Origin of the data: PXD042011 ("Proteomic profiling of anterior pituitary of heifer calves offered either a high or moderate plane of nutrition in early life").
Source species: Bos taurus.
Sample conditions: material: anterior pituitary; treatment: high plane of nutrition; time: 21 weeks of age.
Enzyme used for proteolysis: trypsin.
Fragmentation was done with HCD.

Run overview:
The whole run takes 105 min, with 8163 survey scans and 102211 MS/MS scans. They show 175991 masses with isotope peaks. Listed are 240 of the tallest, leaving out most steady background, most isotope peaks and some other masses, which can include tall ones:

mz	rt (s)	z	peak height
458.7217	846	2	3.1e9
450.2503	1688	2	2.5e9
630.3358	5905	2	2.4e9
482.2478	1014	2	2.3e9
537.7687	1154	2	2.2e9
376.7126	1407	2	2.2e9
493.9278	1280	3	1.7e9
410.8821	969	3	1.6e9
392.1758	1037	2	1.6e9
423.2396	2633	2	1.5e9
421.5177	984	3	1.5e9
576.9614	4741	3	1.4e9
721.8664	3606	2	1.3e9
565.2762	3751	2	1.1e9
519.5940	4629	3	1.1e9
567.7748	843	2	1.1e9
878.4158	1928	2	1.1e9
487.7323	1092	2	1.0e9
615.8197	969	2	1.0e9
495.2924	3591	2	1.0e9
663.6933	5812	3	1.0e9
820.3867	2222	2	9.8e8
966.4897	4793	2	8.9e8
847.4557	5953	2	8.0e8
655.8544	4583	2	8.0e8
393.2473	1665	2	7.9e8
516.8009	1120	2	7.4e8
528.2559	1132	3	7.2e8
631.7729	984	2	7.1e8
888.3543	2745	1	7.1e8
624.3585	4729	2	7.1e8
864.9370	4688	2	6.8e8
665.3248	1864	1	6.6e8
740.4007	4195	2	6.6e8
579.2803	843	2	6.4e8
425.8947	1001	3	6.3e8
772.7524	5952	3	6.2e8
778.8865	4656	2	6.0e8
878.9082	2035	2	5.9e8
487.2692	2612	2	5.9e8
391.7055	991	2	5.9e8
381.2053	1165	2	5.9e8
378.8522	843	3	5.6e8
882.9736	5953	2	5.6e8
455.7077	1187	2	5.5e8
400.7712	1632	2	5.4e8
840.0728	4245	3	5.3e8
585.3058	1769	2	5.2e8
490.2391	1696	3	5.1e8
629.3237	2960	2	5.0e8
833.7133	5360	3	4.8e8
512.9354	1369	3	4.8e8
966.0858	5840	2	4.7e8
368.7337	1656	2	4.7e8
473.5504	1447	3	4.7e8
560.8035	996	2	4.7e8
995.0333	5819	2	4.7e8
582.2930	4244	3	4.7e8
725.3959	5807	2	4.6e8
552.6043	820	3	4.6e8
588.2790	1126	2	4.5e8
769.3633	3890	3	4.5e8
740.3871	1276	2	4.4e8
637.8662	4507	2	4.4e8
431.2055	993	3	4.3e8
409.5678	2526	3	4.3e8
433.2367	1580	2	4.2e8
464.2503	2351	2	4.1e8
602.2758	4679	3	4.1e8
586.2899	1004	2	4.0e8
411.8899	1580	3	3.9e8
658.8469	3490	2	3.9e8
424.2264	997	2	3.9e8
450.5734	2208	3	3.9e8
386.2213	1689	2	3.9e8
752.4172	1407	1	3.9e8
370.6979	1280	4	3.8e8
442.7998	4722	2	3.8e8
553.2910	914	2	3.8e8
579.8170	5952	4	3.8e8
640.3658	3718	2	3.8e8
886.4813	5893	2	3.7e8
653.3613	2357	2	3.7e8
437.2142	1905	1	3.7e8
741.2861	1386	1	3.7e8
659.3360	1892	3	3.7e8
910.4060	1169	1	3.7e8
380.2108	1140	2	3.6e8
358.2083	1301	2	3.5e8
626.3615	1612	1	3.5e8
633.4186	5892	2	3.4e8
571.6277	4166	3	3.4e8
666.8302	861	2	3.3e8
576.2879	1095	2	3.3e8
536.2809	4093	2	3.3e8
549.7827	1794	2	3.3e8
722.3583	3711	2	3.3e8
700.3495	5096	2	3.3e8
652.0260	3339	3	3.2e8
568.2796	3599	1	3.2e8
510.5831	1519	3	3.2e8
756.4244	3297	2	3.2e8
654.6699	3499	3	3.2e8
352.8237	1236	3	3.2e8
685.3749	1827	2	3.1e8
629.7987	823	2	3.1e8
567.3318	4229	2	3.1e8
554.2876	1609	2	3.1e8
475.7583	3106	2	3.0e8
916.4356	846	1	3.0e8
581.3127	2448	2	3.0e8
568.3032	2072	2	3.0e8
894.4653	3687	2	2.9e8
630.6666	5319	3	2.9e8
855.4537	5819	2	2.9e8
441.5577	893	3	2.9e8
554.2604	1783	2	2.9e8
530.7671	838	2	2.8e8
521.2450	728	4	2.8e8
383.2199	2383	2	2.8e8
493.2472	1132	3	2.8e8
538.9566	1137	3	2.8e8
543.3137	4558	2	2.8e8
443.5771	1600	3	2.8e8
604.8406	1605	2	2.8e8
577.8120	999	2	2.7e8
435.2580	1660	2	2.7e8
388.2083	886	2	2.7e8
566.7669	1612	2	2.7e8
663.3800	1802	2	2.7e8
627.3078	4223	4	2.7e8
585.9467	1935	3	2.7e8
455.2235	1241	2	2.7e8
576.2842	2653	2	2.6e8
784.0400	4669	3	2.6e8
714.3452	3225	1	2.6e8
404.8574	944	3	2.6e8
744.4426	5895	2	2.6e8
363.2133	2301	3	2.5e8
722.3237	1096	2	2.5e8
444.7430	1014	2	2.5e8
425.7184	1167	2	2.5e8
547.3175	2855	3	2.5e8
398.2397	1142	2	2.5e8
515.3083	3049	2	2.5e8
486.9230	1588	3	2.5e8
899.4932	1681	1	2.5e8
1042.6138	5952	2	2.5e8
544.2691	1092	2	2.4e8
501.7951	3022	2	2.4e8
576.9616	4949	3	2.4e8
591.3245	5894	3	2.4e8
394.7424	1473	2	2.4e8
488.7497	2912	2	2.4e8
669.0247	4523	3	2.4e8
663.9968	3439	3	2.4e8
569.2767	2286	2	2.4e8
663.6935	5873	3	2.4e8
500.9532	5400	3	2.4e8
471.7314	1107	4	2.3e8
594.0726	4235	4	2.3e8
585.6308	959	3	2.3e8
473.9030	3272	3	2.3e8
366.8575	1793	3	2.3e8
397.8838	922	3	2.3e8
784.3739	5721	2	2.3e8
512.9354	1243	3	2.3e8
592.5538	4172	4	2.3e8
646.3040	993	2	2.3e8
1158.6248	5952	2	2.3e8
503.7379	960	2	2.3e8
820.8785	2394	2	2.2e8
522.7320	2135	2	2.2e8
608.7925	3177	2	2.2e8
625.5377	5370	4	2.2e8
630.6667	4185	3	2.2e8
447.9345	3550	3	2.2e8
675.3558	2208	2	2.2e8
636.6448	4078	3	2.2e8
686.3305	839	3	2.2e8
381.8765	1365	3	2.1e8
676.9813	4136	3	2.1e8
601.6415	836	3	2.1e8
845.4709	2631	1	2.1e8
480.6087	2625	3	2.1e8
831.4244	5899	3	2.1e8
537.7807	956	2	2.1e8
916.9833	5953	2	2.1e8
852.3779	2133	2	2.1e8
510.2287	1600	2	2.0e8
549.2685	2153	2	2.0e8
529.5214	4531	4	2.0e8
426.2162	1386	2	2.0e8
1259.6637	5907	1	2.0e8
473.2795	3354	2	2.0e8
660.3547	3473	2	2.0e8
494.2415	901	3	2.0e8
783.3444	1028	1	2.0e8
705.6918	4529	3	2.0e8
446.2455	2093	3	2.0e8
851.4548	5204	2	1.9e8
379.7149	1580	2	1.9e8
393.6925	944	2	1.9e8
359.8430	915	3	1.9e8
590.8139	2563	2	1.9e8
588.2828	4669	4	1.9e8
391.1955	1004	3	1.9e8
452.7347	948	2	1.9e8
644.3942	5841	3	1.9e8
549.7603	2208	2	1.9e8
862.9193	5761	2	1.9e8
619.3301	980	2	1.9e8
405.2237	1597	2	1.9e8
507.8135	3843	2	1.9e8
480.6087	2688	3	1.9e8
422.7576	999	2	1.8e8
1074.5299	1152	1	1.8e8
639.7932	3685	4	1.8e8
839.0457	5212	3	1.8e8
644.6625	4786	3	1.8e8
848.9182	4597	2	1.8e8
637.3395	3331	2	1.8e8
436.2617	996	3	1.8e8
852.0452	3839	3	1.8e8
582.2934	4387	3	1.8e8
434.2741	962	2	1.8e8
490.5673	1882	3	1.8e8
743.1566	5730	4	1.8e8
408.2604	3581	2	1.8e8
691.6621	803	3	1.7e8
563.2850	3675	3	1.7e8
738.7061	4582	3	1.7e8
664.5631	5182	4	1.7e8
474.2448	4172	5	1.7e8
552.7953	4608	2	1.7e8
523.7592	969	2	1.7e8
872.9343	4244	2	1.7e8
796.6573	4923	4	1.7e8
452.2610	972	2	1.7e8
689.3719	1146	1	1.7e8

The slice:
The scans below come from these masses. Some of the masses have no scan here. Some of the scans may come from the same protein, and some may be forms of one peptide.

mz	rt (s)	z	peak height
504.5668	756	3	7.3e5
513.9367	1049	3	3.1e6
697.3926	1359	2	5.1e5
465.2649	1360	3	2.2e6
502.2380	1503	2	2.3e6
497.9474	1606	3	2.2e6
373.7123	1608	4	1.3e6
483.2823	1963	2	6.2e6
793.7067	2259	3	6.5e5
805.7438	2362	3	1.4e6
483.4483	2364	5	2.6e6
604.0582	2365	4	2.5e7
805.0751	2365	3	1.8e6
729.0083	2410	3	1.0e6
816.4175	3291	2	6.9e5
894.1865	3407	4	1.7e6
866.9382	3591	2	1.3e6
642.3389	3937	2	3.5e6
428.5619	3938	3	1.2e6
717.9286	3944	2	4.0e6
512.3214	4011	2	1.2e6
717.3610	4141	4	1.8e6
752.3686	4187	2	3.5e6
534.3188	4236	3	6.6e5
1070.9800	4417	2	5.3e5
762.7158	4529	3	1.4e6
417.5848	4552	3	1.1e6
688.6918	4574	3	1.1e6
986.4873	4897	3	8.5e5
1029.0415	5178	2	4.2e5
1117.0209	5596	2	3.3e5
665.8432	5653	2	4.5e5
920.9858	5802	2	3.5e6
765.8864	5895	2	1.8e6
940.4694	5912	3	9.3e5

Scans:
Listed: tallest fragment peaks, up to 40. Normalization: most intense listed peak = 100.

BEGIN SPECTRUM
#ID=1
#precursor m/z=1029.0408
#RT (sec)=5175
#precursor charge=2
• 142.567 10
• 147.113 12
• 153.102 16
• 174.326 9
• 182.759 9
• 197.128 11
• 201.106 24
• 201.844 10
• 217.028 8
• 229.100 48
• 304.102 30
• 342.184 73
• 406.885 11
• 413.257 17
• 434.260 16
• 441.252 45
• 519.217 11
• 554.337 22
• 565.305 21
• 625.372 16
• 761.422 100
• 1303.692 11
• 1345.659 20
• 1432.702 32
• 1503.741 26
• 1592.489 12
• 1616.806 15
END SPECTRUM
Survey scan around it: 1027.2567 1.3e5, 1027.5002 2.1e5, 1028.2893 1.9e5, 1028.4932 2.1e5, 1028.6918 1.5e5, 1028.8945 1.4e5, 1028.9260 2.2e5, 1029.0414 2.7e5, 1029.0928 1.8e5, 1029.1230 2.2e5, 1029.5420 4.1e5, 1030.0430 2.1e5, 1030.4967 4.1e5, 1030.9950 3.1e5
Suggested sequence: PMLVLASGDNQGIPVMSSIK (0.99)
Assigned peaks: 761.422: y7, 342.184: b3, 229.100: b2, 441.252: b4, 1432.702: y14, 1503.741: y15, 201.106: a2, 554.337: b5, 565.305: y5, 413.257: a4, 625.372: b6, 434.260: y4, 147.113: y1, 197.128: int(PV)

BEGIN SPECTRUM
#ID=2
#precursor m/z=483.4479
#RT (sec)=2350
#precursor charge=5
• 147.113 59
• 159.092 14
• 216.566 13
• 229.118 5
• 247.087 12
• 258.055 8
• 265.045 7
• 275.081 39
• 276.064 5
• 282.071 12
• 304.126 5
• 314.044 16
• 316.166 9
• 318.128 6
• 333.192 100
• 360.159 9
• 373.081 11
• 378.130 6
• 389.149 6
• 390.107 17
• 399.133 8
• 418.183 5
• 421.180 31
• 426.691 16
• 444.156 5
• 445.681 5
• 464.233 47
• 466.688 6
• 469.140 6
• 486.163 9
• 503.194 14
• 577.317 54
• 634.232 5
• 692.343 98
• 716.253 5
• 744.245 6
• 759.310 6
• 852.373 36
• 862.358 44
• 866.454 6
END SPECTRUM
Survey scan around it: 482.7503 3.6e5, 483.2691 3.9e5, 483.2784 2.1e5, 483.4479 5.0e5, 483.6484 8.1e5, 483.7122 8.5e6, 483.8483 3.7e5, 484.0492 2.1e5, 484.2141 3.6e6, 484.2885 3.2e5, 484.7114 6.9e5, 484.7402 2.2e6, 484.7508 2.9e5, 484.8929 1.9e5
Suggested sequence: SIRPFKVETSDEEINDLHQR (0.60)
Assigned peaks: nothing assigned

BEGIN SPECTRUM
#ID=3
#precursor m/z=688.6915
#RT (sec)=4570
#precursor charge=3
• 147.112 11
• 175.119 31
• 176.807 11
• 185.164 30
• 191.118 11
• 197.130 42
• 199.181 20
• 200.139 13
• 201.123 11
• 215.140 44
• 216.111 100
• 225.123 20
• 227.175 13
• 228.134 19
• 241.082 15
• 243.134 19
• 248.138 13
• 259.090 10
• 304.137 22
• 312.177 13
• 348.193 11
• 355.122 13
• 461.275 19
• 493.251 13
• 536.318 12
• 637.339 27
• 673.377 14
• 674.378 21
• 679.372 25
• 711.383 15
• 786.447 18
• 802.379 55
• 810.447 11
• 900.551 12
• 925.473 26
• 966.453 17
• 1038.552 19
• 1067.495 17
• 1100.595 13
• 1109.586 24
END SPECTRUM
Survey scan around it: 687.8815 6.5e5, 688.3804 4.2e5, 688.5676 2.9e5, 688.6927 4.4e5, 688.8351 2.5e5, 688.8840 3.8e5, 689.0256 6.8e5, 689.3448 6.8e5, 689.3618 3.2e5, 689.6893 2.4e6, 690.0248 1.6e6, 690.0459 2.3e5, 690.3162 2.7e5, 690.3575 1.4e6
Suggested sequence: ELEENLNIAIDVVEAHQK (0.90)
Assigned peaks: 215.140: a2, 925.473: y8, 1109.586: y10, 225.123: b2-18, 1038.552: y9, 243.134: b2, 711.383: y6, 147.112: y1, 810.447: y7

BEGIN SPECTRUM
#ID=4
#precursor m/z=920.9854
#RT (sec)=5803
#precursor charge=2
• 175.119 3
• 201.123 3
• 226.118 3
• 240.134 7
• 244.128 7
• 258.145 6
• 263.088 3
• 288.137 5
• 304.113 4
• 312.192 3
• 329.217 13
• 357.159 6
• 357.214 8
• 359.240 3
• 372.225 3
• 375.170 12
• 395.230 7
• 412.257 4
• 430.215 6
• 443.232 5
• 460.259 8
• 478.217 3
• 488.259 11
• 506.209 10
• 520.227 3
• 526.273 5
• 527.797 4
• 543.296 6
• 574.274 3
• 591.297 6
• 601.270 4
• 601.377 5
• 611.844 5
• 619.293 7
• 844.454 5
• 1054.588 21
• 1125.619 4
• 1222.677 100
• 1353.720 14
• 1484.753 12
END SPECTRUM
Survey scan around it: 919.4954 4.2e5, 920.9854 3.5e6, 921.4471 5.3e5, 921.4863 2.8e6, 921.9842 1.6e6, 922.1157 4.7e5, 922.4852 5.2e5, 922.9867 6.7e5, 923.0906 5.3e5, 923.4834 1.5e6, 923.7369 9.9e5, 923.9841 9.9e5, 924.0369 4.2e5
Suggested sequence: LSGVMMPAPIQDLEALR (0.99)
Assigned peaks: 1222.677: y11, 1054.588: y9, 1353.720: y12, 329.217: a4, 1484.753: y13, 375.170: int(SGVM), 488.259: b5, 460.259: a5, 357.214: b4, 244.128: int(SGV), 619.293: b6, 240.134: b3-18, 258.145: b3, 591.297: a6, 611.844: y11^2, 288.137: int(GVM), 844.454: y7, 527.797: y9^2, 1125.619: y10, 175.119: y1, 263.088: int(MM), 201.123: b2, 226.118: int(SGV-18), 359.240: y3

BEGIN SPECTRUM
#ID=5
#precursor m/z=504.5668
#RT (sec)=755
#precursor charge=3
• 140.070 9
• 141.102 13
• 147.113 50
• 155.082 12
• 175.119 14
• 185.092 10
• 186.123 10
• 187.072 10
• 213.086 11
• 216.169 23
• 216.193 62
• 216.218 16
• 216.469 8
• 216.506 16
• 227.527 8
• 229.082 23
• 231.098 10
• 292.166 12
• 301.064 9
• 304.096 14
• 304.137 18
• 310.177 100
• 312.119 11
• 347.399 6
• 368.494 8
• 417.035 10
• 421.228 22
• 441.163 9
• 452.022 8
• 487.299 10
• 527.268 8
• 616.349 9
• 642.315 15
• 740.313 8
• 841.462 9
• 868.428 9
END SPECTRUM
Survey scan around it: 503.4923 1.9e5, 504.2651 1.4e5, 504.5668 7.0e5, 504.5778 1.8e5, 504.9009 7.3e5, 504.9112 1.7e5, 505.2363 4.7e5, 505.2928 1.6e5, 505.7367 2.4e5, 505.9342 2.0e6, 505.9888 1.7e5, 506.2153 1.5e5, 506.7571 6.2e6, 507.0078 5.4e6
Suggested sequence: (+42.01)-GETEGKKDEADYK (0.85)
Assigned peaks: 310.177: y2, 147.113: y1, 229.082: b2, 304.137: y5-18^2, 642.315: y11^2, 292.166: y2-18, 213.086: int(ET-18), 312.119: b3-18, 231.098: int(ET), 187.072: int(EG), 186.123: int(GK), 441.163: b4-18, 527.268: y9^2, 740.313: y6

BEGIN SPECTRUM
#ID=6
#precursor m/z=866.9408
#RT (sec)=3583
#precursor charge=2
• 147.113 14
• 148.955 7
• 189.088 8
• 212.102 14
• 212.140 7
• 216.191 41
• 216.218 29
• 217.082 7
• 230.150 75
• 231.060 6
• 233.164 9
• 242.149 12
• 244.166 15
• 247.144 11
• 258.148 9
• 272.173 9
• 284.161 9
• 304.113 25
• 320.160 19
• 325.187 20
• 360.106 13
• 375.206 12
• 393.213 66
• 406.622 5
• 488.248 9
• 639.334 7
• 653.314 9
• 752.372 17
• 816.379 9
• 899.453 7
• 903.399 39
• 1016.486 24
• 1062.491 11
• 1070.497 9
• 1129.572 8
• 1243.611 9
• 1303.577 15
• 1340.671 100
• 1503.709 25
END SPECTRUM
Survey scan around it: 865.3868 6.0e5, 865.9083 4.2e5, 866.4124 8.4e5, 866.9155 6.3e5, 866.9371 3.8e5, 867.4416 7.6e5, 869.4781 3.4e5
Suggested sequence: TKYPNLISYSYMPR (0.99)
Assigned peaks: 1340.671: y11, 230.150: b2, 393.213: b3, 903.399: y7, 1503.709: y12, 1016.486: y8, 325.187: int(PNL), 752.372: y12^2, 212.102: int(PN), 375.206: b3-18, 1243.611: y10, 272.173: y2, 488.248: int(YPNL), 653.314: y5, 816.379: y6, 1129.572: y9, 212.140: b2-18

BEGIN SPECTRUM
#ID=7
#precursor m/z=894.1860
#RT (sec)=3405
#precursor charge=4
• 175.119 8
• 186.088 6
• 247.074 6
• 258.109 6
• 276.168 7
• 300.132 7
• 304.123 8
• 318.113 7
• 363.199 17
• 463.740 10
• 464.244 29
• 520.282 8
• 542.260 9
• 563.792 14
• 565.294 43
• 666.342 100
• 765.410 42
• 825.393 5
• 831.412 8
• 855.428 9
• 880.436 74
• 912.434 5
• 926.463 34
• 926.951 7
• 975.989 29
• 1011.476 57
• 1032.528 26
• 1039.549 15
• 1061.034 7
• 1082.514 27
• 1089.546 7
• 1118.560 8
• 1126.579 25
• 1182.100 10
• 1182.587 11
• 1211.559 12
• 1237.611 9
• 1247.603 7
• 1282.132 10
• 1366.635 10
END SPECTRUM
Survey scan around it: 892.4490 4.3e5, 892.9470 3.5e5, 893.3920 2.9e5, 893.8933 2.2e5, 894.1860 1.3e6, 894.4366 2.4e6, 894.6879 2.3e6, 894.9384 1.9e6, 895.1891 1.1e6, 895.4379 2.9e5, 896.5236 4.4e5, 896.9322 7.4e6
Suggested sequence: TERPVNSAALSPNYDHVVLGGGQEAMDVTTTSTR (0.99)
Assigned peaks: 666.342: y6, 880.436: y8, 1011.476: y9, 565.294: y5, 765.410: y7, 926.463: b9, 975.989: b18^2, 464.244: y4, 1082.514: y10, 1032.528: b19^2, 1126.579: b11, 363.199: y3, 1039.549: b10, 563.792: b11^2, 1211.559: y11, 1182.100: b23^2, 463.740: b9^2, 1282.132: b25^2, 1237.611: b24-18^2, 855.428: b8, 831.412: b24^3, 520.282: b10^2, 175.119: y1, 300.132: int(GGGQ), 318.113: int(AMD), 276.168: y2, 1061.034: b20^2, 1089.546: b21^2, 247.074: int(MD), 258.109: int(QE), 186.088: int(GQ)

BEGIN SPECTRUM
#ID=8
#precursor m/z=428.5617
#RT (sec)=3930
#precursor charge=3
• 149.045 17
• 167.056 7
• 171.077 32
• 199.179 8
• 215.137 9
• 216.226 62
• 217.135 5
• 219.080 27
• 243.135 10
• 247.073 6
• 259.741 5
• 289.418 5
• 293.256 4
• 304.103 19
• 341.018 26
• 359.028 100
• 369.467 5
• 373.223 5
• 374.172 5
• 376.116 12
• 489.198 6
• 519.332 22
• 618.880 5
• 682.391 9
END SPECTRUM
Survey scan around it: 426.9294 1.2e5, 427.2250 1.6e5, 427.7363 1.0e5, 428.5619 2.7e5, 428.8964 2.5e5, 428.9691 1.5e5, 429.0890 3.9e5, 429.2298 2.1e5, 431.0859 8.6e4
Suggested sequence: DMELIYPFKK (0.99)
Assigned peaks: 219.080: a2, 519.332: y4, 376.116: b3, 682.391: y5, 489.198: b4, 247.073: b2

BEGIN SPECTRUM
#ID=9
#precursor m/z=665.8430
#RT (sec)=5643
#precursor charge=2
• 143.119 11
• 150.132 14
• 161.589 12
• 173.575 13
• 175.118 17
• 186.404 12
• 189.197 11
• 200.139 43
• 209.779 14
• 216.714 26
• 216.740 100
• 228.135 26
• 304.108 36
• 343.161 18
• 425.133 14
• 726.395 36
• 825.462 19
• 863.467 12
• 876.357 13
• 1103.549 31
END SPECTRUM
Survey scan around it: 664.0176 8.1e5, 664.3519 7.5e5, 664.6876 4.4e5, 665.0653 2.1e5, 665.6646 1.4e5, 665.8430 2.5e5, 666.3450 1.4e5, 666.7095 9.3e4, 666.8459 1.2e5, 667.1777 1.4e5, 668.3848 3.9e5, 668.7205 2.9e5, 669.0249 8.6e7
Suggested sequence: NLDYVFGSFLR (0.99)
Assigned peaks: 200.139: a2, 726.395: y6, 1103.549: y9, 228.135: b2, 825.462: y7, 343.161: b3, 175.118: y1

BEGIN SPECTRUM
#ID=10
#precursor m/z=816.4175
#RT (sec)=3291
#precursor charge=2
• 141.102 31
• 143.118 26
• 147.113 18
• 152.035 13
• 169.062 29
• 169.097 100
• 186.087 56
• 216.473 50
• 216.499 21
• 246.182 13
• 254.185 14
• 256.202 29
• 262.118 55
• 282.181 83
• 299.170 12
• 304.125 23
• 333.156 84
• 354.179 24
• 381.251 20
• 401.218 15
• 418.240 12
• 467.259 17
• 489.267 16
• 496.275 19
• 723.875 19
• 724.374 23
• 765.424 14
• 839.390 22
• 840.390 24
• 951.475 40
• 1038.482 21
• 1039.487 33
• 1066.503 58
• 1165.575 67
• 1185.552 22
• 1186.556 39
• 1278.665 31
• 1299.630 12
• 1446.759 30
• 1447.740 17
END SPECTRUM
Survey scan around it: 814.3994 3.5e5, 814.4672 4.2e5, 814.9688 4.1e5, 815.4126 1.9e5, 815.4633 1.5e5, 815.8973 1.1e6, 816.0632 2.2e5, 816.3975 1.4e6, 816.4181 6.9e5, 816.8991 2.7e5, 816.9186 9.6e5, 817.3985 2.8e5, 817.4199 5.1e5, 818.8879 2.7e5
Suggested sequence: GQPAIVDGELYNEVK (0.99)
Assigned peaks: 282.181: int(PAI), 1165.575: y10, 1066.503: y9, 186.087: b2, 951.475: y8, 1278.665: y11, 1446.759: y13, 169.062: b2-17, 354.179: b4, 724.374: y13^2+i, 381.251: int(PAIV), 496.275: int(PAIVD), 723.875: y13^2, 147.113: y1, 467.259: b5, 489.267: y4, 765.424: y6, 246.182: y2
Likely interfering peptide: FNALFAQGNYSEAAK, charge 2, m/z 815.90; its peaks: 262.118: b2, 333.156: b3, 839.390: y8, 1038.482: y10, 1185.552: y11

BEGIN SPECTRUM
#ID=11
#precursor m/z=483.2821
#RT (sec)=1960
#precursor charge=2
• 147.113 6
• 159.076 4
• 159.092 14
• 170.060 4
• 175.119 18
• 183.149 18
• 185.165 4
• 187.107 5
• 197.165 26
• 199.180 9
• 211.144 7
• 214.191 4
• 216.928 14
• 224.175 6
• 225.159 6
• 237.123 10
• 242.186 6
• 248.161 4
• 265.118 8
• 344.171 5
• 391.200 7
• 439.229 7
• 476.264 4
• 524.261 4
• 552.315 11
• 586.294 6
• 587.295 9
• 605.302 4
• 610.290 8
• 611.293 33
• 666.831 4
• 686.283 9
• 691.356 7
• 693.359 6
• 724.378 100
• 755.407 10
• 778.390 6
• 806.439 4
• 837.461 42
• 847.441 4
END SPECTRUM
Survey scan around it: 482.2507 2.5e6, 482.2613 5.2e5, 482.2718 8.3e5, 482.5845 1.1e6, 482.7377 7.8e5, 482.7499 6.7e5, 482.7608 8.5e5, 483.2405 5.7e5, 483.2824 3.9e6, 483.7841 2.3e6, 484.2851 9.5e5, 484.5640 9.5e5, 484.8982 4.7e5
Suggested sequence: KIISYWR (0.99)
Assigned peaks: 724.378: y5, 837.461: y6, 611.293: y4, 175.119: y1, 159.092: W immonium, 242.186: b2, 224.175: b2-18, 225.159: b2-17, 344.171: y2-17, 214.191: a2, 524.261: y3

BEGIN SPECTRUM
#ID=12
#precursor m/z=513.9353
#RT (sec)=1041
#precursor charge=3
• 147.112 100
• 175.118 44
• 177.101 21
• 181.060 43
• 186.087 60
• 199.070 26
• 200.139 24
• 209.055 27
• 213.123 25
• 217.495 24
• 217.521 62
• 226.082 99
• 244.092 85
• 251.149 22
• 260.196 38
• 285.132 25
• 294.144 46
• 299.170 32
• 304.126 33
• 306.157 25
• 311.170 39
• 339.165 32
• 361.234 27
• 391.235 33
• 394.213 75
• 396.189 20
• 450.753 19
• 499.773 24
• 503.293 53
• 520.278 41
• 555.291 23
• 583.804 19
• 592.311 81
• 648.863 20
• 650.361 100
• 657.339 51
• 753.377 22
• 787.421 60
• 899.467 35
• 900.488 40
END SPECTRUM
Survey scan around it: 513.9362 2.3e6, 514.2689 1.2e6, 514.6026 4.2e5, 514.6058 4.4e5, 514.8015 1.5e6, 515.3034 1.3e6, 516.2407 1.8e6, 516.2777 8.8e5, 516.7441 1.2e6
Suggested sequence: ENLGQVNKHEMLK (0.99)
Assigned peaks: 147.112: y1, 226.082: b2-18, 244.092: b2, 592.311: y10^2, 186.087: int(GQ), 657.339: y5, 520.278: y4, 260.196: y2, 899.467: y7, 391.235: y3, 339.165: b3-18, 299.170: int(LGQ), 499.773: y8^2, 555.291: y9-17^2, 648.863: y11^2, 396.189: b4-18, 583.804: y10-17^2

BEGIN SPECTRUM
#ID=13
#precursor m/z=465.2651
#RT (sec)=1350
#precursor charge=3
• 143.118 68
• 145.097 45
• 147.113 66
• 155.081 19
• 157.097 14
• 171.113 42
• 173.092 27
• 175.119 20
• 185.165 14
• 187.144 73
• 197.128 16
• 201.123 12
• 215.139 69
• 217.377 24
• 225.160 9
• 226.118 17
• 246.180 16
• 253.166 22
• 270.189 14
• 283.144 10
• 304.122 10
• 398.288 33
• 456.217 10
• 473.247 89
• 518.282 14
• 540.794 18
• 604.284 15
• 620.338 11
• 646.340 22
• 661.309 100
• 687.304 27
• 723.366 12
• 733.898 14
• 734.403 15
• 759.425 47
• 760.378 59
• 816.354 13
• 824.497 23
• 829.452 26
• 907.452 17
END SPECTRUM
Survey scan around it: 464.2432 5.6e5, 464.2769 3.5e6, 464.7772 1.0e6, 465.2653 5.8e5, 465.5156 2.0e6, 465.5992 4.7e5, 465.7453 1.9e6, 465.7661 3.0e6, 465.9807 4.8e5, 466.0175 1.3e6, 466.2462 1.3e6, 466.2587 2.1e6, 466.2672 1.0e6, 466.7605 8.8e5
Suggested sequence: TLVPGPPGSSRPTK (0.90)
Assigned peaks: 187.144: a2, 215.139: b2, 147.113: y1, 829.452: y8, 540.794: y11^2, 197.128: b2-18
Likely interfering peptide: IRKPTLDKPSSENFVK, charge 4, m/z 465.52; its peaks: 246.180: y2, 398.288: b3, 723.366: y6, 824.497: b7, 907.452: y8

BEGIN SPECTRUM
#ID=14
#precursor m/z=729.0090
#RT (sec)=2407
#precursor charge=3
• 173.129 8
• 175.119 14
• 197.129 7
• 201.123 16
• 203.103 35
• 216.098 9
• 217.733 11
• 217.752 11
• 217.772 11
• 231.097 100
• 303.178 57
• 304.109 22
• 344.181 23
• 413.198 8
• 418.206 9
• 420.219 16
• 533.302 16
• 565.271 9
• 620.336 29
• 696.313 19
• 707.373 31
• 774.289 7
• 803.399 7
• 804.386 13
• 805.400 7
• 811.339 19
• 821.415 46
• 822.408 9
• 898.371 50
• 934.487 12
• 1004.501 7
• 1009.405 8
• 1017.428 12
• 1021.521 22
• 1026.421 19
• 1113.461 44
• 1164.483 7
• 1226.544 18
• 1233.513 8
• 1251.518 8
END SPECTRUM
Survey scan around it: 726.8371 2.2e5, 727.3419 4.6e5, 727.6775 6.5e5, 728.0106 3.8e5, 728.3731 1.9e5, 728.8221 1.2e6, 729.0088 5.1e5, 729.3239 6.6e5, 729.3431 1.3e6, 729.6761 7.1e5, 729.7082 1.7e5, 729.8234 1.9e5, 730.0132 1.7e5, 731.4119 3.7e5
Suggested sequence: GVSGDRDENSFSLNSSISSAR (0.90)
Assigned peaks: 821.415: y8, 707.373: y7, 620.336: y6, 1021.521: y10, 533.302: y5, 420.219: y4, 175.119: y1, 804.386: y8-17, 934.487: y9, 1017.428: b10, 1233.513: b12-18, 1251.518: b12, 1004.501: y10-17, 803.399: y8-18, 1164.483: b11
Likely interfering peptide: TELSQSDMFDQR, charge 2, m/z 728.82; its peaks: 231.097: b2, 303.178: y2, 344.181: b3, 418.206: y3, 565.271: y4, 696.313: y5, 811.339: y6, 898.371: y7, 1026.421: y8, 1113.461: y9, 1226.544: y10

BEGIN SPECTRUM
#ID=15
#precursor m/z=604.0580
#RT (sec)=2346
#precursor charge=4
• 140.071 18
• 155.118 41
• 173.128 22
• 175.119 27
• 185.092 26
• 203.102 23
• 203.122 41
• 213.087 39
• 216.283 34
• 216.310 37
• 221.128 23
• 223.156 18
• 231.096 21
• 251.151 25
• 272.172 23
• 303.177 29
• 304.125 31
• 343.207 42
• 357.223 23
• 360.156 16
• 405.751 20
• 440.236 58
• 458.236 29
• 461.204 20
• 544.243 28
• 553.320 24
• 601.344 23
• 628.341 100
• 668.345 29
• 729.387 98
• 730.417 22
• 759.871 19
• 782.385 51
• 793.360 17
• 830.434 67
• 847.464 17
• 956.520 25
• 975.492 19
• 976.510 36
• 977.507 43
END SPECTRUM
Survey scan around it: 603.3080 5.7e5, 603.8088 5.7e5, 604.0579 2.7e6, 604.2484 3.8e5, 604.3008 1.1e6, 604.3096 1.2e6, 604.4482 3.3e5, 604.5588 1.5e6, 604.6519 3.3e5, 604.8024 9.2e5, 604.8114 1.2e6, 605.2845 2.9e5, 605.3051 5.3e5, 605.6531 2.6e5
Suggested sequence: SIRPFKVETSDEEINDLHQR (0.99)
Assigned peaks: 440.236: y3, 782.385: y6, 668.345: y5, 303.177: y2, 175.119: y1, 553.320: y4, 601.344: b5, 357.223: b3, 173.128: a2, 405.751: b7-18^2, 759.871: b13^2, 793.360: y13^2

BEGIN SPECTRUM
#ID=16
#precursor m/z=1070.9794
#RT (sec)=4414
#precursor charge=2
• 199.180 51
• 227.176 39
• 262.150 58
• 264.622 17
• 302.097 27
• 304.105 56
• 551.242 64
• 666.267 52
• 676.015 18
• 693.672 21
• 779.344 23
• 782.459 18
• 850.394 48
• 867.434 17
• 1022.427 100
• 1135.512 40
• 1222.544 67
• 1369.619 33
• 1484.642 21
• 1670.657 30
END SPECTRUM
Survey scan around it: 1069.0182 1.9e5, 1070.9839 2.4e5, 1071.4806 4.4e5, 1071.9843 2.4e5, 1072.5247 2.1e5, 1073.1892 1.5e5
Suggested sequence: LLEDGEDFSLGDALDSSN(+0.98)SR (0.99)
Assigned peaks: 1022.427: y10, 1222.544: y12, 551.242: y5, 262.150: y2, 666.267: y6, 199.180: a2, 850.394: y8, 1135.512: y11, 227.176: b2, 1369.619: y13, 302.097: int(EDG), 779.344: y7, 1484.642: y14

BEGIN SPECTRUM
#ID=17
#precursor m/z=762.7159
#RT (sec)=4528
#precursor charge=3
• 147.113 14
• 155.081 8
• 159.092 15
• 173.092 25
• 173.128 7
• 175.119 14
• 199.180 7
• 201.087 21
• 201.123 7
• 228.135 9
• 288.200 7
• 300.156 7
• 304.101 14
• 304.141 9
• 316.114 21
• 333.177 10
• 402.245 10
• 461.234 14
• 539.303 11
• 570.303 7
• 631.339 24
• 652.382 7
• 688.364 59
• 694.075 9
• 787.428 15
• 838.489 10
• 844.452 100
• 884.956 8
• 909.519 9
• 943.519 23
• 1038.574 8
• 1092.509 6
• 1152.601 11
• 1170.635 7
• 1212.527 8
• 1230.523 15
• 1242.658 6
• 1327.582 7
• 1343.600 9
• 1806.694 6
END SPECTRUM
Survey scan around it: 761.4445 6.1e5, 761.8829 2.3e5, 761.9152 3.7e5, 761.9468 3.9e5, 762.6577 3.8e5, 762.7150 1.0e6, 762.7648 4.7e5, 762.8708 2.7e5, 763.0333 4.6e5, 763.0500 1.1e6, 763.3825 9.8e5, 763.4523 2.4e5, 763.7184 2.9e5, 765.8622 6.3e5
Suggested sequence: GGWGSGNLGAGMAGGLVGVGGIQGEK (0.90)
Assigned peaks: 844.452: y9, 688.364: y7, 631.339: y6, 943.519: y10, 1230.523: b15, 787.428: y8, 159.092: W immonium, 461.234: y4, 147.113: y1, 333.177: y3, 1343.600: b16, 228.135: int(NL), 1038.574: y11-18, 1212.527: b15-18, 1170.635: y13
Likely interfering peptide: AEDMAELTC(+57.02)LNEASVLHNLR, charge 3, m/z 762.70; its peaks: 175.119: y1, 201.087: b2, 288.200: y2, 316.114: b3, 402.245: y3, 539.303: y4, 652.382: y5, 838.489: y7, 909.519: y8, 1152.601: y10

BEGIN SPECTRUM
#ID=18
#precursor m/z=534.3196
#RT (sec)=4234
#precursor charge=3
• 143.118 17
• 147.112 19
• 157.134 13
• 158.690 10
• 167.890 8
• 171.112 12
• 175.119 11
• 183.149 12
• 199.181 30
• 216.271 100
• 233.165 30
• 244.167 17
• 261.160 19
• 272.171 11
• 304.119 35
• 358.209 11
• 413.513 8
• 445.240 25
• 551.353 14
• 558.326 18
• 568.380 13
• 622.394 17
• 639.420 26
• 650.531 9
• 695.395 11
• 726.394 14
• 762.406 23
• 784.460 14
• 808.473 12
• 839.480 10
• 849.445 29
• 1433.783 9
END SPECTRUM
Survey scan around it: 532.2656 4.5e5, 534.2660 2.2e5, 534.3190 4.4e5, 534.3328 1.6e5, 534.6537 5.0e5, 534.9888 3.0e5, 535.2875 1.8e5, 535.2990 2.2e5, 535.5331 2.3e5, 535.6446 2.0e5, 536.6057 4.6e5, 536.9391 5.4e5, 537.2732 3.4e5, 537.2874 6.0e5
Suggested sequence: KVILNALSGFISNPK (0.99)
Assigned peaks: 849.445: y8, 639.420: b6, 445.240: y4, 762.406: y7, 147.112: y1, 558.326: y5, 244.167: y2, 622.394: b6-17, 551.353: b5-17, 568.380: b5, 358.209: y3

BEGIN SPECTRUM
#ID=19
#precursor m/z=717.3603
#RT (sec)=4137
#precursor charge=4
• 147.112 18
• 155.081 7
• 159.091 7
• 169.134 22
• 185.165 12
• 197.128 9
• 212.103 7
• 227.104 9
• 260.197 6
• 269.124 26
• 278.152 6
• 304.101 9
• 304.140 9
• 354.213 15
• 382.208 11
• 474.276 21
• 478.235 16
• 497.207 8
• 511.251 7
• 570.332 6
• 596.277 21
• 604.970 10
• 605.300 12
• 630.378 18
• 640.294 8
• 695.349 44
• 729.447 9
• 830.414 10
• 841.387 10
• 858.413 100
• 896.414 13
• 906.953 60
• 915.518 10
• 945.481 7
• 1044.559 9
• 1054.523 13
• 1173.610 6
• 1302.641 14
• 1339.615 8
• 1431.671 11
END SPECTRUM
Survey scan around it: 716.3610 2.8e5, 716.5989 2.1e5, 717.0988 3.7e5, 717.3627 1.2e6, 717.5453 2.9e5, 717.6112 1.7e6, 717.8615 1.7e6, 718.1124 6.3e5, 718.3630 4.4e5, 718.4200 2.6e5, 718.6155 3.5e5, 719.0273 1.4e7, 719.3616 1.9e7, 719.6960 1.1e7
Suggested sequence: NSASHVVYPVPGNLEEEEWVRPVMK (0.99)
Assigned peaks: 858.413: b8, 906.953: y15^2, 695.349: b7, 269.124: int(PGN), 169.134: int(PV-28), 596.277: b6, 474.276: y4, 147.112: y1, 630.378: y5, 478.235: b9^2, 1302.641: y10, 1054.523: b10, 605.300: y15^3+i, 382.208: int(PGNL), 1431.671: y11, 841.387: b8-17, 915.518: y7, 604.970: y15^3, 830.414: a8, 729.447: y6, 1044.559: y8, 197.128: int(PV), 497.207: b5, 640.294: int(PGNLEE), 159.091: W immonium, 155.081: int(PG), 511.251: int(PGNLE), 278.152: y2, 1173.610: y9

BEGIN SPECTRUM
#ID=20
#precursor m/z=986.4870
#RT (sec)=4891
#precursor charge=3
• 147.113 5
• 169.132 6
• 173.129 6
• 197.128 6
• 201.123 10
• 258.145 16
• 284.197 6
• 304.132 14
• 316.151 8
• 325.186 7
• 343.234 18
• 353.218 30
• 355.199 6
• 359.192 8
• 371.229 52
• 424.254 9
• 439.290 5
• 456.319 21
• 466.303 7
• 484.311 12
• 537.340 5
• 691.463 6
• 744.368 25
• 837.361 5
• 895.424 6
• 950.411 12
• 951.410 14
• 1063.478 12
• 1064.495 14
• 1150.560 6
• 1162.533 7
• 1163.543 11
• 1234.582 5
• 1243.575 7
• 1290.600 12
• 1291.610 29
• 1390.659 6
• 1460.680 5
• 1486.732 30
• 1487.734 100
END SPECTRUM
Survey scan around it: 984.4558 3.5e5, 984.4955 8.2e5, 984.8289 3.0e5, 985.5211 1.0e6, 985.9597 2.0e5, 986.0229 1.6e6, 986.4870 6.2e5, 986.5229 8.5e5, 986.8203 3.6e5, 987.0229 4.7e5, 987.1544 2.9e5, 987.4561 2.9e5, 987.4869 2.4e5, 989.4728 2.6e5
Suggested sequence: ITSAVWGPLGEC(+57.02)IIAGHEGGELNQYSAK (0.60)
Assigned peaks: 1064.495: y20-18^2, 201.123: y2-17, 1243.575: y23^2, 355.199: b4-18, 197.128: b2-18, 1150.560: y22^2, 1234.582: y23-18^2, 1460.680: y14, 147.113: y1
Likely interfering peptide: ISLGLPVGAVINC(+57.02)ADNTGAK, charge 2, m/z 985.52; its peaks: 371.229: b4, 484.311: b5, 1063.478: y10, 1486.732: y15

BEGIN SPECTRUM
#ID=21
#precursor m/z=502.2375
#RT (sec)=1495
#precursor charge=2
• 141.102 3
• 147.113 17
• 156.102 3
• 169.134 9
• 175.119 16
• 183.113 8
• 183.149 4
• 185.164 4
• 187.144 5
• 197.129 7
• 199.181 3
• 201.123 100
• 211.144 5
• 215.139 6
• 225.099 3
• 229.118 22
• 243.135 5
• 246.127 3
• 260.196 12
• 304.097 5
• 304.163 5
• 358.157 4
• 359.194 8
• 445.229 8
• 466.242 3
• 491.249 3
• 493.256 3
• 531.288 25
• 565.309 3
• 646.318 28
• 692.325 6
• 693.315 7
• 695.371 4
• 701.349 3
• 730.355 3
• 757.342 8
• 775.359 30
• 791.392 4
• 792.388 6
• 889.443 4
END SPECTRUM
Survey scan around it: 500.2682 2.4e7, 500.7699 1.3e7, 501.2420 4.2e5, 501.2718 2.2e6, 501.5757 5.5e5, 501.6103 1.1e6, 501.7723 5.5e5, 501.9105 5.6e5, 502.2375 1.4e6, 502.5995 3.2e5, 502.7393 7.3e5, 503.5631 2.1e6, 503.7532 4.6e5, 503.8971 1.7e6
Suggested sequence: DLEDGGLER (0.99)
Assigned peaks: 201.123: a2, 775.359: y7, 646.318: y6, 531.288: y5, 229.118: b2, 175.119: y1, 757.342: y7-18, 215.139: int(LE-28), 304.163: y2, 243.135: int(LE), 358.157: b3

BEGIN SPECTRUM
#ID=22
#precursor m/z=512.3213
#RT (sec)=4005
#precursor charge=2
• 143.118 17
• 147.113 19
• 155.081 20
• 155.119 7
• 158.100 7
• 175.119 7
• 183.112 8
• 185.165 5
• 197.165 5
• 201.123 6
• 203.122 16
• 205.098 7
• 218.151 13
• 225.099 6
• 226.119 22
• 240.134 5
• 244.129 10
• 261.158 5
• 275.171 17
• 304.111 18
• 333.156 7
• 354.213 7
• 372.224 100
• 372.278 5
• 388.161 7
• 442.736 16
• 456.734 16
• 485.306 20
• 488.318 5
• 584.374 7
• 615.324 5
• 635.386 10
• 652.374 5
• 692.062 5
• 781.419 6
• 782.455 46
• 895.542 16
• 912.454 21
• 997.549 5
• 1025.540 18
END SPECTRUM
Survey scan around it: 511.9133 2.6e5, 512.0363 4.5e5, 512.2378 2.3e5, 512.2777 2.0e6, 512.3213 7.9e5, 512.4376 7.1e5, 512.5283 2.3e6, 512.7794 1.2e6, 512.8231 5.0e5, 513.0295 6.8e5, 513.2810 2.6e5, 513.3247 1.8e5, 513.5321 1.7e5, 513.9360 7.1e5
Suggested sequence: KIFFSLLR (0.99)
Assigned peaks: 372.224: b3-17, 782.455: y6, 895.542: y7, 635.386: y5, 175.119: y1, 488.318: y4

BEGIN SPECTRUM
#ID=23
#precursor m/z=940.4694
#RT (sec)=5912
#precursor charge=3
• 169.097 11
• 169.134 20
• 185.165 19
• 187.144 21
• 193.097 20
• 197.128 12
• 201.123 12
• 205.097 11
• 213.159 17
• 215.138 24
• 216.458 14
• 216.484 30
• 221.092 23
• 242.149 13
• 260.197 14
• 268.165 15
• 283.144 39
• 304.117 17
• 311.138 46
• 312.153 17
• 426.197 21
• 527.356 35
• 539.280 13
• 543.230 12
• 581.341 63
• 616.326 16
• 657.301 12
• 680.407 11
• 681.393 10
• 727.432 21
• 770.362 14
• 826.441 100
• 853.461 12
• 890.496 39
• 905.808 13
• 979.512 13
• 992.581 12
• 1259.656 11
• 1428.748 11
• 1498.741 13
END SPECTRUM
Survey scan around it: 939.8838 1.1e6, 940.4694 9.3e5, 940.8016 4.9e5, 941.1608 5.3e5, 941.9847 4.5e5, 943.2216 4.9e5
Suggested sequence: FYIQGGDWGALIC(+57.02)TNMAQLVPSHIK (0.90)
Assigned peaks: 581.341: y5, 311.138: b2, 283.144: a2, 260.197: y2, 242.149: int(GAL), 1498.741: y13, 992.581: y9, 680.407: y6

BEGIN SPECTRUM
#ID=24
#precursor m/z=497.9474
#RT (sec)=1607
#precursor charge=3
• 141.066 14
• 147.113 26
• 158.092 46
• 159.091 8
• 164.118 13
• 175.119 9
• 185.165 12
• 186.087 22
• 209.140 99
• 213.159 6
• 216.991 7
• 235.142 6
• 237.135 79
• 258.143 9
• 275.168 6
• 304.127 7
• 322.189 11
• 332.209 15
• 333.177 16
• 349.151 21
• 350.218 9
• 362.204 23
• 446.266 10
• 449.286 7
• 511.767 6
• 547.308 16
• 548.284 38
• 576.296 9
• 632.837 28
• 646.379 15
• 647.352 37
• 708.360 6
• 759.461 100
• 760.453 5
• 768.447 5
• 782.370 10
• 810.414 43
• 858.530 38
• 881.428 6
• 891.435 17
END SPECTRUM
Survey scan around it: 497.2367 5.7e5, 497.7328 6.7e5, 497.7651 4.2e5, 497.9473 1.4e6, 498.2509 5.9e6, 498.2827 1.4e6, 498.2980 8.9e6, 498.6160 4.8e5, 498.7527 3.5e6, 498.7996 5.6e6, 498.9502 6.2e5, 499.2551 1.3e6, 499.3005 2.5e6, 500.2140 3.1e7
Suggested sequence: VKLEAEINTYRR (0.90)
Assigned peaks: 158.092: y1-17, 632.837: y10^2, 175.119: y1, 576.296: y9^2, 511.767: y8^2
Likely interfering peptide: HVLVTLGEK, charge 2, m/z 498.30; its peaks: 147.113: y1, 237.135: b2, 333.177: y3, 350.218: b3, 449.286: b4, 547.308: y5, 646.379: y6, 759.461: y7, 858.530: y8

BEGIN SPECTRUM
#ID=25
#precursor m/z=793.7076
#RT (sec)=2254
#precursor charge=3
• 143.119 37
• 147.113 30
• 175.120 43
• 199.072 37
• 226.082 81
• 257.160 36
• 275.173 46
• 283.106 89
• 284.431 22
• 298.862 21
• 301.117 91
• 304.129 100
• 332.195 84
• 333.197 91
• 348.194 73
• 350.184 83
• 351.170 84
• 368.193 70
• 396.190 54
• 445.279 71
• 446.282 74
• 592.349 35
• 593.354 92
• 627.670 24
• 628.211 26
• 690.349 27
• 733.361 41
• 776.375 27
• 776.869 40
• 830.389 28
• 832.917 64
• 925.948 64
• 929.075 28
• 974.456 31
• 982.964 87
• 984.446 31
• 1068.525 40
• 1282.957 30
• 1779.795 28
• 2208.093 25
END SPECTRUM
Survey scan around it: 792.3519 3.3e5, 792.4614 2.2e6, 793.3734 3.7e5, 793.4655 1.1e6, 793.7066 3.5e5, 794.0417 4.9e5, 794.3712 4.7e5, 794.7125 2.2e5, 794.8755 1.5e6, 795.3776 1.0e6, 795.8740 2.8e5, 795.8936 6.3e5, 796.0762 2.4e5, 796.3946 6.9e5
Suggested sequence: ENGINGELTSTDRETAEEVSAR as its M+1 isotope (0.90)
Assigned peaks: 301.117: b3, 283.106: b3-18, 982.964: y18^2, 226.082: b2-18, 832.917: y15^2, 925.948: y17^2, 396.190: b4-18, 175.120: y1, 974.456: y9-17, 776.375: y14^2, 690.349: y6

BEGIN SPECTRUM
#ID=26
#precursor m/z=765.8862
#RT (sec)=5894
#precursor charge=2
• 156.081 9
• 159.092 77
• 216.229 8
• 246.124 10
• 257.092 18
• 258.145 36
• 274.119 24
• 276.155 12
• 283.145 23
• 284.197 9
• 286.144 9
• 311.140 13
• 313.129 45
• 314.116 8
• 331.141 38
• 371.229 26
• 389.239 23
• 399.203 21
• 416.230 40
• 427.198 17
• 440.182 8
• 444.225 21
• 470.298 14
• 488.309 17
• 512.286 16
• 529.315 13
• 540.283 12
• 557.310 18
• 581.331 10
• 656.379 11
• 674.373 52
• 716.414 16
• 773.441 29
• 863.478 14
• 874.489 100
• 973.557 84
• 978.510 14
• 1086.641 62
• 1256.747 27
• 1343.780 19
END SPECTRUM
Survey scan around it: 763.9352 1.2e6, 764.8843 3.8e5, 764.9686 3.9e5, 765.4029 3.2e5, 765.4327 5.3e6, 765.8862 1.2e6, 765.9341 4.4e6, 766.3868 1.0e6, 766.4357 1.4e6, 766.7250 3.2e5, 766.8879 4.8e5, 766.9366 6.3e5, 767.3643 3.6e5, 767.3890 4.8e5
Suggested sequence: YFEIDFPMIVTR (0.90)
Assigned peaks: 283.145: a2, 716.414: y6, 978.510: y8, 863.478: y7, 311.140: b2, 440.182: b3

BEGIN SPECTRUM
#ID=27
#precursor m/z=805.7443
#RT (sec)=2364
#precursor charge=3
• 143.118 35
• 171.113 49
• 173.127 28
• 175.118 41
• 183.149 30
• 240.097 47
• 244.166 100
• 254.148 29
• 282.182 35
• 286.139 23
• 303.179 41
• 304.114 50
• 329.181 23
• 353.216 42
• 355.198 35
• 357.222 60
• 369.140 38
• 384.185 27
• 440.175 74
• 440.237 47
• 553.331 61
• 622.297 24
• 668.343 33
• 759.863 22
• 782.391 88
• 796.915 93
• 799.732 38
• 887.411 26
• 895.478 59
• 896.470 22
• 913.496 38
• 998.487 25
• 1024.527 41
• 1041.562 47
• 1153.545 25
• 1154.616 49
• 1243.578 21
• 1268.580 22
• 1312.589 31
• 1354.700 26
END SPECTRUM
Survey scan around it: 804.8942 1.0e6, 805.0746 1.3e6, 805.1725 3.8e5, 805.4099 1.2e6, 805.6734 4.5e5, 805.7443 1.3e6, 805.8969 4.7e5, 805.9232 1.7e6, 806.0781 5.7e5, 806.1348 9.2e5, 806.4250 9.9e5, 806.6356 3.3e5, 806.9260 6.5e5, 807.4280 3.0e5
Suggested sequence: SIRPFKVETSDEEINDLHQR as its M+2 isotope (0.99)
Assigned peaks: 782.391: y6, 553.331: y4, 357.222: b3, 895.478: y7, 304.114: int(TSD), 440.237: y3, 1041.562: b9-17, 303.179: y2, 1024.527: y8, 175.118: y1, 668.343: y5, 173.127: a2, 1153.545: y9, 1268.580: y10, 759.863: b13^2

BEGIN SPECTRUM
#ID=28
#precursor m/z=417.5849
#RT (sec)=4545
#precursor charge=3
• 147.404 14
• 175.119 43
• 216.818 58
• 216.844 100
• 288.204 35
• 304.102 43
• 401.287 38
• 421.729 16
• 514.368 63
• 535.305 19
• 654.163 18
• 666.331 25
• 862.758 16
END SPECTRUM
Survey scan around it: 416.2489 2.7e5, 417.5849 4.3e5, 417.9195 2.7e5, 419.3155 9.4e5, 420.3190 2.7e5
Suggested sequence: GLHLNMALILR (0.99)
Assigned peaks: 514.368: y4, 175.119: y1, 401.287: y3, 288.204: y2, 666.331: b6, 535.305: b5

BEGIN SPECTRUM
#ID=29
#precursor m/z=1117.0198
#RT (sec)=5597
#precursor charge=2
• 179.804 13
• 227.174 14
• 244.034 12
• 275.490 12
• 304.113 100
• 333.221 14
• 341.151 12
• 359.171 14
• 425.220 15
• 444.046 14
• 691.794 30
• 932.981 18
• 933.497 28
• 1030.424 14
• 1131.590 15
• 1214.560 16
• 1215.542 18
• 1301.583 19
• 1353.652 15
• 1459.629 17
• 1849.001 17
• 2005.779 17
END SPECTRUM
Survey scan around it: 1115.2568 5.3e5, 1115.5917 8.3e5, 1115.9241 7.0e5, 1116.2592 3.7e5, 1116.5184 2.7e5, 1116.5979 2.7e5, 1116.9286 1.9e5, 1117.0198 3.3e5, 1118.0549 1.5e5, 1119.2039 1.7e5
Suggested sequence: LLSSGWESASAIDMMEVYSR as its M+1 isotope (0.90)
Assigned peaks: 1301.583: y11, 1459.629: y13, 1214.560: y10, 425.220: y3, 227.174: b2, 1030.424: y8

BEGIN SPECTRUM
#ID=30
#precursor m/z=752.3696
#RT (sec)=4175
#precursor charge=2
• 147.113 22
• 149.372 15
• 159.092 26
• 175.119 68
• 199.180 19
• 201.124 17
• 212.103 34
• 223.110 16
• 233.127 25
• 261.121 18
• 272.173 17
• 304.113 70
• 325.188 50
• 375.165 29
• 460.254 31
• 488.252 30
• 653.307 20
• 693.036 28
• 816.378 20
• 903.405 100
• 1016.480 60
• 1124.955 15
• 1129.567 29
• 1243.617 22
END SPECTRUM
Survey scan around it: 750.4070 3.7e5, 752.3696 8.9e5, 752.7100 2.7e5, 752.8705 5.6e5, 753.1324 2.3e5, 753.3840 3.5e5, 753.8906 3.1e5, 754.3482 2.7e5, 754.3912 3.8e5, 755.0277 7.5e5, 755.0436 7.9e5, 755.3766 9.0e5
Against scan 6, the neutral mass is about 229.14 Da lighter. Recurring here: scan 6's y2, y5, y6, y7, y8, y9 and y10.
Suggested sequence: YPNLISYSYMPR (0.99)
Assigned peaks: 903.405: y7, 175.119: y1, 1016.480: y8, 325.188: int(PNL), 212.103: int(PN), 460.254: a4, 488.252: b4, 375.165: b3, 1129.567: y9, 233.127: a2, 1243.617: y10, 653.307: y5, 816.378: y6, 261.121: b2, 272.173: y2, 201.124: int(IS)

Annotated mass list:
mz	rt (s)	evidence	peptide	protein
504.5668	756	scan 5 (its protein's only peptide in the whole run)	(+42.01)-GETEGKKDEADYK	DNAL4 (rests on one peptide)
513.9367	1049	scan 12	ENLGQVNKHEMLK	EPHX1
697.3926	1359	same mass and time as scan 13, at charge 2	TLVPGPPGSSRPTK	FKBP8
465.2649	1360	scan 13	TLVPGPPGSSRPTK	FKBP8
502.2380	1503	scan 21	DLEDGGLER	EPHX1
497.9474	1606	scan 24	VKLEAEINTYRR	KRT18
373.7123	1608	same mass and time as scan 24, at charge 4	VKLEAEINTYRR	KRT18
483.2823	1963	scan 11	KIISYWR	EPHX1
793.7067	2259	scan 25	ENGINGELTSTDRETAEEVSAR as its M+1 isotope	MAP2
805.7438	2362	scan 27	SIRPFKVETSDEEINDLHQR as its M+2 isotope	EPHX1
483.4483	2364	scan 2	SIRPFKVETSDEEINDLHQR (uncertain)	EPHX1, if the peptide is right
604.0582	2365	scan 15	SIRPFKVETSDEEINDLHQR	EPHX1
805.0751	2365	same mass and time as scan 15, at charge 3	SIRPFKVETSDEEINDLHQR	EPHX1
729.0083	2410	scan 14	GVSGDRDENSFSLNSSISSAR	MAP2
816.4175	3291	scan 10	GQPAIVDGELYNEVK	NUDC
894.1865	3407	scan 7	TERPVNSAALSPNYDHVVLGGGQEAMDVTTTSTR	EIF3I
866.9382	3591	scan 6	TKYPNLISYSYMPR	EPHX1
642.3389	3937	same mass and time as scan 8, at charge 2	DMELIYPFKK	EPHX1
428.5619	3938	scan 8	DMELIYPFKK	EPHX1
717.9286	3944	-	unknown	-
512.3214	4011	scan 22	KIFFSLLR	EPHX1
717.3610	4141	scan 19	NSASHVVYPVPGNLEEEEWVRPVMK	SMARCC2
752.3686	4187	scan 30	YPNLISYSYMPR	EPHX1
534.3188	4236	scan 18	KVILNALSGFISNPK	TOR1A
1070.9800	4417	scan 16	LLEDGEDFSLGDALDSSN(+0.98)SR	KRT18
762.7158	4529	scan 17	GGWGSGNLGAGMAGGLVGVGGIQGEK	KRT18
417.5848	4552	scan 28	GLHLNMALILR	EPHX1
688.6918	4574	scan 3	ELEENLNIAIDVVEAHQK	ATXN10
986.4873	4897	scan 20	ITSAVWGPLGEC(+57.02)IIAGHEGGELNQYSAK (uncertain)	EIF3I, if the peptide is right
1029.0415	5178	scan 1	PMLVLASGDNQGIPVMSSIK	LCAT
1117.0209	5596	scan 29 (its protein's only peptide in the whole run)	LLSSGWESASAIDMMEVYSR as its M+1 isotope	LCMT1 (rests on one peptide)
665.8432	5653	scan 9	NLDYVFGSFLR	NAAA
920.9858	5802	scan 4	LSGVMMPAPIQDLEALR	ATXN10
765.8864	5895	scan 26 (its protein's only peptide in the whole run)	YFEIDFPMIVTR	LCMT1 (rests on one peptide)
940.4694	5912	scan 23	FYIQGGDWGALIC(+57.02)TNMAQLVPSHIK	EPHX1

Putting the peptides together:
- Scans 3 and 4: 2 peptides of Ataxin-10 (ATXN10, Q2TBW0). These scans cover residues 11-27 and 192-209 of its 475 residues.
- Scans 6, 8, 11, 12, 15, 21, 22, 23, 27, 28 and 30: 10 peptides of Epoxide hydrolase 1 (EPHX1, A0A3Q1M9R4). These scans cover residues 106-125, 151-157, 279-314, 337-353, 397-405, 434-446 and 470-483 of its 510 residues. Scan 2 may belong here too.
- Scans 14 and 25: 2 peptides of Microtubule-associated protein (MAP2, A0A3Q1NAK9). These scans cover residues 72-93 and 1563-1583 of its 1867 residues.
- Scans 16, 17 and 24: 3 peptides of KRT18 protein (KRT18, A6H7D3). These scans cover residues 68-93 and 383-414 of its 442 residues.
- Scans 26 and 29: 2 peptides of Leucine carboxyl methyltransferase 1 (LCMT1, Q3T0H0). These scans cover residues 116-127 and 266-285 of its 332 residues.